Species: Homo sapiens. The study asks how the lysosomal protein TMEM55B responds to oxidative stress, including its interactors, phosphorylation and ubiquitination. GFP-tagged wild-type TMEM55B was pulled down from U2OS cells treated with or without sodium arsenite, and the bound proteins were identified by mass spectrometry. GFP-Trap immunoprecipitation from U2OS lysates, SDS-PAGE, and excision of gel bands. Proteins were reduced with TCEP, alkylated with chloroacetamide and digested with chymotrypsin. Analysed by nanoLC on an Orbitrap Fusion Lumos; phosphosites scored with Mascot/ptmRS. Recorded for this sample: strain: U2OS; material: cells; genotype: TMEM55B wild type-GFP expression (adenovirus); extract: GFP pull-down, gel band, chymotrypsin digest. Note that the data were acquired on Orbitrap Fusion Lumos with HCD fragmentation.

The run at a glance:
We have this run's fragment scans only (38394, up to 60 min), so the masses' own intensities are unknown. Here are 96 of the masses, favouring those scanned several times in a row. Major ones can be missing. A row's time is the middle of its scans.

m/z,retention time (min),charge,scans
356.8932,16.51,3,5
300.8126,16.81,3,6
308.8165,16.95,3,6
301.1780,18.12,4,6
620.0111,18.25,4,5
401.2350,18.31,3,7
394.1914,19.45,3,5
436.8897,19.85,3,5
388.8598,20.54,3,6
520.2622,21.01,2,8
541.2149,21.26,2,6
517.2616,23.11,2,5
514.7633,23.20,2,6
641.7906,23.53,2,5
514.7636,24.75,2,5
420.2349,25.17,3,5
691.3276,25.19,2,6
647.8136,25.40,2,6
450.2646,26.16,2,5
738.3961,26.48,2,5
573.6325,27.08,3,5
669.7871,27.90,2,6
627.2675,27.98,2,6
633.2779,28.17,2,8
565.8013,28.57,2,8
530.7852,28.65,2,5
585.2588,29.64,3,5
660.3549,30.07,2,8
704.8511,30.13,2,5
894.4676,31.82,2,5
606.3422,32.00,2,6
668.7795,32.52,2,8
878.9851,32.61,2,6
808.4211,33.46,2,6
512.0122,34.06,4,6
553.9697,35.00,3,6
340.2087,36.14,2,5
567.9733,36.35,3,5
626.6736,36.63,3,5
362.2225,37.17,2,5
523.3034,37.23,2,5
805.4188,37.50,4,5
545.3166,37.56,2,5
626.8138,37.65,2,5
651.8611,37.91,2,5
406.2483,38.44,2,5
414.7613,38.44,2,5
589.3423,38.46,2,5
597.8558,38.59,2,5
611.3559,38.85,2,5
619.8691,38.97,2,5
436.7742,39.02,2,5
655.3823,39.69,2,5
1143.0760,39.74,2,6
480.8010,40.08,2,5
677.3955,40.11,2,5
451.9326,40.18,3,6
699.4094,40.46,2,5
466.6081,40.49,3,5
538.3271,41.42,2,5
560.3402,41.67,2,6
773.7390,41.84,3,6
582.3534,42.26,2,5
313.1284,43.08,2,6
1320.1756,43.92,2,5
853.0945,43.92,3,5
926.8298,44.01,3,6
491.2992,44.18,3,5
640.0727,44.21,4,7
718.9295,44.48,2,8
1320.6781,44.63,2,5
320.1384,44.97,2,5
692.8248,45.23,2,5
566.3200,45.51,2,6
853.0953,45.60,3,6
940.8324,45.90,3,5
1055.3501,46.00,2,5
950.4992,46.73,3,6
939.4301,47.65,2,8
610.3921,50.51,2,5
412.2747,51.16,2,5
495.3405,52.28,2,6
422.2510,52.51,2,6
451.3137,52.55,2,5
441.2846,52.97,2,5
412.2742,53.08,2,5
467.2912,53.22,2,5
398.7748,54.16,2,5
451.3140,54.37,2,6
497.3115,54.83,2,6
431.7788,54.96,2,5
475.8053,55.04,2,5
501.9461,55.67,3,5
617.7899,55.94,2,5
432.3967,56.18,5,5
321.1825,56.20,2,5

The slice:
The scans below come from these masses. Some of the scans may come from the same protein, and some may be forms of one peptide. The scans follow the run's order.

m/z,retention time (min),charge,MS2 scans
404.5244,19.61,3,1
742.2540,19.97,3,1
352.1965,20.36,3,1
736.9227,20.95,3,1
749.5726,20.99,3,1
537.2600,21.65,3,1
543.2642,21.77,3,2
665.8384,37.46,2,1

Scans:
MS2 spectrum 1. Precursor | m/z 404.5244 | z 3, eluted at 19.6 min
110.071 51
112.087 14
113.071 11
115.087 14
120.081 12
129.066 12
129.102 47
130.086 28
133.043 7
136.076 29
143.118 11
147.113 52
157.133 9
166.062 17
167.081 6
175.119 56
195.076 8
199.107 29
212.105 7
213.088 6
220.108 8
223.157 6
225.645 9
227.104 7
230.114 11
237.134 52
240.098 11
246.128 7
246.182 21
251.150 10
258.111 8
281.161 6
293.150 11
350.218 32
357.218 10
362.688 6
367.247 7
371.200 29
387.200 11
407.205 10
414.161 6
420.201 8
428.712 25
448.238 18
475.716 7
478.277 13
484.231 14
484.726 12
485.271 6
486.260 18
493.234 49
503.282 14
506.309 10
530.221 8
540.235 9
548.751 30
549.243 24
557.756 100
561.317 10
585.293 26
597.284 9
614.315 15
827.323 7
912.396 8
Proposed peptides:
- PEEDRHC[Carbamidomethyl]IR | 99%
From: Importin-7 (IPO7, O95373)
Peak assignments: H immonium (110.071) | R-NH3 immonium (112.087) | C(cam) immonium (133.043) | y1 (175.119) | a2 (199.107) | b2 (227.104) | y4 2+ (293.150) | y5-NH3 2+ (362.688) | y5 2+ (371.200) | y6-NH3 2+ (420.201) | y6 2+ (428.712) | y3 (448.238) | y7-H2O 2+ (484.231) | y7-NH3 2+ (484.726) | y7 2+ (493.234) | int EEDR (530.221) | y8-H2O 2+ (548.751) | y8-NH3 2+ (549.243) | y8 2+ (557.756) | y4 (585.293)

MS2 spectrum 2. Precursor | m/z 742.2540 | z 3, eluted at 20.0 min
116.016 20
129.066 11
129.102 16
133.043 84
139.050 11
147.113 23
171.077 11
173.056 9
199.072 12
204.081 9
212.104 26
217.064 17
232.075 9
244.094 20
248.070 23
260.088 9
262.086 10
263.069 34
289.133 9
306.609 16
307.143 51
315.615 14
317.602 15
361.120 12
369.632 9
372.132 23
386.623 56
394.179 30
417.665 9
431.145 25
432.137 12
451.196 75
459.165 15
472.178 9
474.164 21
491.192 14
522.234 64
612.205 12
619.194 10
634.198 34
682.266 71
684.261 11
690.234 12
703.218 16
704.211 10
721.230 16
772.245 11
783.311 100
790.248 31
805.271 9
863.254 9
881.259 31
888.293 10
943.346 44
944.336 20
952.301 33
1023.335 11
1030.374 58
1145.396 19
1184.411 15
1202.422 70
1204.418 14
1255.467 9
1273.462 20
Proposed peptides:
- M[Oxidation]DPNC[Carbamidomethyl]SC[Carbamidomethyl]AAGDSC[Carbamidomethyl]TC[Carbamidomethyl]AGSC[Carbamidomethyl]K | 99%
From: Metallothionein-2 (MT2A, P02795)
Peak assignments: int AG (129.066) | y1-H2O (129.102) | C(cam) immonium (133.043) | y1 (147.113) | int GD (173.056) | b2-CH4SO (199.072) | int C[Carbamidomethyl]A-CO (204.081) | int PN (212.104) | int C[Carbamidomethyl]A (232.075) | int AGD (244.094) | int C[Carbamidomethyl]S (248.070) | int GDS (260.088) | int C[Carbamidomethyl]T (262.086) | b2 (263.069) | y2-H2O (289.133) | y2 (307.143) | int PNC[Carbamidomethyl] (372.132) | y3 (394.179) | y4 (451.196) | int PNC[Carbamidomethyl]S (459.165) | y8 2+ (472.178) | b4 (474.164) | y5 (522.234) | int PNC[Carbamidomethyl]SC[Carbamidomethyl] (619.194) | b5 (634.198) | y6 (682.266) | int PNC[Carbamidomethyl]SC[Carbamidomethyl]A (690.234) | b6-H2O (703.218) | b6 (721.230) | y7 (783.311) | b7-H2O (863.254) | b7 (881.259) | b8-CH4SO (888.293) | y8 (943.346) | b8 (952.301) | b9 (1023.335) | y9 (1030.374) | y10 (1145.396) | y11-H2O (1184.411) | y11 (1202.422) | y12 (1273.462)

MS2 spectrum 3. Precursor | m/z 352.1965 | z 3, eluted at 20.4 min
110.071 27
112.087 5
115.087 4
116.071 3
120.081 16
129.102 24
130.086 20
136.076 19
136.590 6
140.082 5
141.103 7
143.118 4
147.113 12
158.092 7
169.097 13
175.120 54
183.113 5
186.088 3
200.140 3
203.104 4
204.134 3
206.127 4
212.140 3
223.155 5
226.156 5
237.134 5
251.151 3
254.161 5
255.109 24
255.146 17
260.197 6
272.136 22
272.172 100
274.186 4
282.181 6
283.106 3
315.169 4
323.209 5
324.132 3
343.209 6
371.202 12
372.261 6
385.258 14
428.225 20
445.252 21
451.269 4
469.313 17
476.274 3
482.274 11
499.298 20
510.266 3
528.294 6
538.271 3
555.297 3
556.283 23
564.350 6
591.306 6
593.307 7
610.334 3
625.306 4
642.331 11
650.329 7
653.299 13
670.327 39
Proposed peptides:
- DRVGQNLPR | 99%
From: Protein AAR2 homolog (AAR2, Q9Y312)
Peak assignments: R-NH3 immonium (112.087) | y2 2+ (136.590) | y1-NH3 (158.092) | y1 (175.120) | int GQ (186.088) | y2-H2O (254.161) | b2-NH3 (255.109) | y2-NH3 (255.146) | b2 (272.136) | y2 (272.172) | a3 (343.209) | b3 (371.202) | y3 (385.258) | b4 (428.225) | y4-NH3 (482.274) | y4 (499.298) | b5-H2O (538.271) | b5 (556.283) | y5-NH3 (610.334) | a6 (642.331) | b6-NH3 (653.299) | b6 (670.327)

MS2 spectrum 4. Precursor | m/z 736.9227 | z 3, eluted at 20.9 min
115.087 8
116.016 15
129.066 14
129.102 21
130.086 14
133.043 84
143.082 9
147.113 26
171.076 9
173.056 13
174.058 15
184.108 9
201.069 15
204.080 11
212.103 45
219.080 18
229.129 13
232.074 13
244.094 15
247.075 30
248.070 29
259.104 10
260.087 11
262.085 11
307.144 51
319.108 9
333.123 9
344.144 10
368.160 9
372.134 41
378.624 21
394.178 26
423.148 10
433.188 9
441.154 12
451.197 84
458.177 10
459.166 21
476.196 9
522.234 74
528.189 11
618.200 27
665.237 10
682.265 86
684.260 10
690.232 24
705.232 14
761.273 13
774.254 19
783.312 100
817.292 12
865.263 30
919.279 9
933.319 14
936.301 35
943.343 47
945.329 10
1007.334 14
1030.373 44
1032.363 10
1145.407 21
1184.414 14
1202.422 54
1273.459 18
Relative to scan 2, this peptide measures about 15.99 Da lighter. Shared peaks include that scan's y5, y6, y7, y8, y9, y10, y11 and y12. Shifted by that mass: that scan's b2 to 247.075, b5 to 618.200, b6 to 705.232, b7 to 865.263, b8 to 936.301.
Proposed peptides:
- MDPNC[Carbamidomethyl]SC[Carbamidomethyl]AAGDSC[Carbamidomethyl]TC[Carbamidomethyl]AGSC[Carbamidomethyl]K | 99%
From: Metallothionein-2 (MT2A, P02795)
Peak assignments: int AA-CO (115.087) | int AG (129.066) | y1-H2O (129.102) | y1-NH3 (130.086) | C(cam) immonium (133.043) | int AA (143.082) | y1 (147.113) | int GD (173.056) | int PN-CO (184.108) | int C[Carbamidomethyl]A-CO (204.080) | int PN (212.103) | a2 (219.080) | int C[Carbamidomethyl]A (232.074) | int AGD (244.094) | b2 (247.075) | int C[Carbamidomethyl]S (248.070) | int GDS (260.087) | int C[Carbamidomethyl]T (262.085) | y2 (307.144) | int SC[Carbamidomethyl]A (319.108) | y6-NH3 2+ (333.123) | int PNC[Carbamidomethyl] (372.134) | y3 (394.178) | y4-H2O (433.188) | y4 (451.197) | int PNC[Carbamidomethyl]S (459.166) | y5 (522.234) | b5 (618.200) | y6-NH3 (665.237) | y6 (682.265) | int PNC[Carbamidomethyl]SC[Carbamidomethyl]A (690.232) | b6 (705.232) | y7 (783.312) | b7 (865.263) | b8-NH3 (919.279) | y17 2+ (933.319) | b8 (936.301) | y8 (943.343) | b9 (1007.334) | y9 (1030.373) | y10 (1145.407) | y11-H2O (1184.414) | y11 (1202.422) | y12 (1273.459)

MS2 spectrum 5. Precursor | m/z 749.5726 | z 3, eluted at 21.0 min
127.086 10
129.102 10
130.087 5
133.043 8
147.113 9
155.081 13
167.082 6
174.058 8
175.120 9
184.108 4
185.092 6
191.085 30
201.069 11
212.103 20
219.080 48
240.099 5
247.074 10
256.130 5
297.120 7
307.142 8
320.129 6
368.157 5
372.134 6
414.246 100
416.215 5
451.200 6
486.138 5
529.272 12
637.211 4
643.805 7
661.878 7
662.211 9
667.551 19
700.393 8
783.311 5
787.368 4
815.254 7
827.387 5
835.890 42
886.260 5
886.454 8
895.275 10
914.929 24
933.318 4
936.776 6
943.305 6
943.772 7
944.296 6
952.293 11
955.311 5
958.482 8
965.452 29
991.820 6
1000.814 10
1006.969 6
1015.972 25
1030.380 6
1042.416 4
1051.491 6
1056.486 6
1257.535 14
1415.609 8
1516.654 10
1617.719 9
Proposed peptides:
- MDPNC[Carbamidomethyl]SC[Carbamidomethyl]AAGDSC[Carbamidomethyl]TC[Carbamidomethyl]AGSC[Carbamidomethyl]K plus a calcium ion in place of two protons (+37.947 Da), site not determined | 40%
From: Metallothionein-2 (MT2A, P02795), if the peptide is right
Peak assignments: y1-H2O (129.102) | y1-NH3 (130.087) | C(cam) immonium (133.043) | y1 (147.113) | a2 (219.080) | b2 (247.074) | y2 (307.142) | int PNC[Carbamidomethyl] (372.134) | y4 (451.200) | y18 3+ (667.551) | y7 (783.311) | y15 2+ (815.254) | y16-H2O 2+ (886.260) | y16 2+ (895.275) | y17-NH3 2+ (943.772) | y17 2+ (952.293) | y18-H2O 2+ (991.820) | y18 2+ (1000.814) | y9 (1030.380)

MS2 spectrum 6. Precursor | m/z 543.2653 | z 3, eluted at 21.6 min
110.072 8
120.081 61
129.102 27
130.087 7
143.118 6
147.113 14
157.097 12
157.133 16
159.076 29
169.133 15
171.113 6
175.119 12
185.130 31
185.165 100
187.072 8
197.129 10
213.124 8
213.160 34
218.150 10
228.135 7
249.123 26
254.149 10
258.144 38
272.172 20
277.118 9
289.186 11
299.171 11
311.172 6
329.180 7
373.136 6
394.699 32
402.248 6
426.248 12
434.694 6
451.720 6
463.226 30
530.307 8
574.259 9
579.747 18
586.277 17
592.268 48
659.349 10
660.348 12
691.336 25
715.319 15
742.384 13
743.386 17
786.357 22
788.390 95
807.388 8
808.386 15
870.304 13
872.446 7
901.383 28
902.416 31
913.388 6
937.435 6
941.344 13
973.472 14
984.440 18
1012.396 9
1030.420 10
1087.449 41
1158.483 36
Proposed peptides:
- VLTGVAGEDAEC[Carbamidomethyl]HAAK | 99%
From: Importin-7 (IPO7, O95373)
Peak assignments: H immonium (110.072) | y1-H2O (129.102) | y1-NH3 (130.087) | y1 (147.113) | a2 (185.165) | b2 (213.160) | y2 (218.150) | int GVA (228.135) | int TGV (258.144) | y3 (289.186) | int TGVA (329.180) | int AGED (373.136) | y4 (426.248) | y11 2+ (579.747) | y5 (586.277) | y6 (715.319) | y7 (786.357) | y8 (901.383) | y9 (1030.420) | y10 (1087.449) | y11 (1158.483)
Probably mixed in: IANPVEGSSGR [z=2] - y1 (175.119) | b2 (185.130) | b3 (299.171) | y5 (463.226) | y6 (592.268) | y7 (691.336) | y8 (788.390) | y10 (973.472)

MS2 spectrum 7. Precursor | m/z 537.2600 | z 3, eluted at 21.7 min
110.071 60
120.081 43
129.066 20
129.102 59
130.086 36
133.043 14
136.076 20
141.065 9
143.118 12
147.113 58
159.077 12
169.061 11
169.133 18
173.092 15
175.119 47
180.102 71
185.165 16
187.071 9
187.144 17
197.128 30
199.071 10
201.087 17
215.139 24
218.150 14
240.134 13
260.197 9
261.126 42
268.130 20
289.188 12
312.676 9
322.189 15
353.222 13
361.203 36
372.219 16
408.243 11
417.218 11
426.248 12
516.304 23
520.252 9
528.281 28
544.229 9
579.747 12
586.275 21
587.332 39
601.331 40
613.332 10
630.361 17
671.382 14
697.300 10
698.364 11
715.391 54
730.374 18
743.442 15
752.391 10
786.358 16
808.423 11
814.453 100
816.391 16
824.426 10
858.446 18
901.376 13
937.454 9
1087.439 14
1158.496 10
Compared with scan 6, this peptide measures about 18.02 Da lighter. Recurring here: that scan's y3, y4, y5, y7, y8, y10, y11 and y11 2+.
Proposed peptides:
- VLT[Dehydrated]GVAGEDAEC[Carbamidomethyl]HAAK | 80%
From: Importin-7 (IPO7, O95373), if the peptide is right
Peak assignments: H immonium (110.071) | y1-H2O (129.102) | y1-NH3 (130.086) | C(cam) immonium (133.043) | y1 (147.113) | a2 (185.165) | y2 (218.150) | int T[Dehydrated]GV (240.134) | y3 (289.188) | b4 (353.222) | y4 (426.248) | y10 2+ (544.229) | y11 2+ (579.747) | y5 (586.275) | y6-H2O (697.300) | y7 (786.358) | b9 (824.426) | y8 (901.376) | y10 (1087.439) | y11 (1158.496)

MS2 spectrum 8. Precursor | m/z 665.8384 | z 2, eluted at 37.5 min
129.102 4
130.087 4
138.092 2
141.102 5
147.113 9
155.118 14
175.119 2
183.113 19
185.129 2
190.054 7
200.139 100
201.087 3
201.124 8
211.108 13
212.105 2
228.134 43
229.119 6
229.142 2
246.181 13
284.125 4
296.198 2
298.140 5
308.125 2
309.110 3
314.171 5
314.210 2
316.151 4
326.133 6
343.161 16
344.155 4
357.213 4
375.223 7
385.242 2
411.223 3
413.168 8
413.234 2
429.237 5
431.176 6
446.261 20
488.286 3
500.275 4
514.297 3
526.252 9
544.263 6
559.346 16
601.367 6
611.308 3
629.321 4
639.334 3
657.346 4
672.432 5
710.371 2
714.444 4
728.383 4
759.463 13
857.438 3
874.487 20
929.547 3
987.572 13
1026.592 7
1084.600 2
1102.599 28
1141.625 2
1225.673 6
Proposed peptides:
- [Acetyl]-M[Oxidation]DPNTIIEALR | 90%
From: Importin-7 (IPO7, O95373)
Peak assignments: y1 (175.119) | b1 (190.054) | y4 (488.286) | y5 (601.367) | y6 (714.444) | y8 (929.547) | y9 (1026.592) | y10 (1141.625)
Probably mixed in: NLDLDSIIAEVK [z=2] - y1 (147.113) | b2 (228.134) | y2 (246.181) | b3 (343.161) | y3 (375.223) | y4 (446.261) | y5 (559.346) | y6 (672.432) | y7 (759.463) | y8 (874.487) | y9 (987.572) | y10 (1102.599)

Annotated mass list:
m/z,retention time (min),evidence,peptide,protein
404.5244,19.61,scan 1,PEEDRHC[Carbamidomethyl]IR,IPO7
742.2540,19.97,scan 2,M[Oxidation]DPNC[Carbamidomethyl]SC[Carbamidomethyl]AAGDSC[Carbamidomethyl]TC[Carbamidomethyl]AGSC[Carbamidomethyl]K,MT2A
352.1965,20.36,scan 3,DRVGQNLPR,AAR2
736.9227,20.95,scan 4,MDPNC[Carbamidomethyl]SC[Carbamidomethyl]AAGDSC[Carbamidomethyl]TC[Carbamidomethyl]AGSC[Carbamidomethyl]K,MT2A
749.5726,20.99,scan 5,MDPNC[Carbamidomethyl]SC[Carbamidomethyl]AAGDSC[Carbamidomethyl]TC[Carbamidomethyl]AGSC[Carbamidomethyl]K + a calcium ion in place of two protons (+37.947 Da) (site open) (only a guess),"MT2A, if the peptide is right"
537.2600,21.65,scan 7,VLT[Dehydrated]GVAGEDAEC[Carbamidomethyl]HAAK (uncertain),"IPO7, if the peptide is right"
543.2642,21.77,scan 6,VLTGVAGEDAEC[Carbamidomethyl]HAAK,IPO7
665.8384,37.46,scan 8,[Acetyl]-M[Oxidation]DPNTIIEALR,IPO7

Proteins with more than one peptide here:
- Scans 1, 6 and 8: 3 peptides of Importin-7 (IPO7, O95373). These scans cover residues 1-11, 84-92 and 725-740 of its 1038 residues. Scan 7 may belong here too.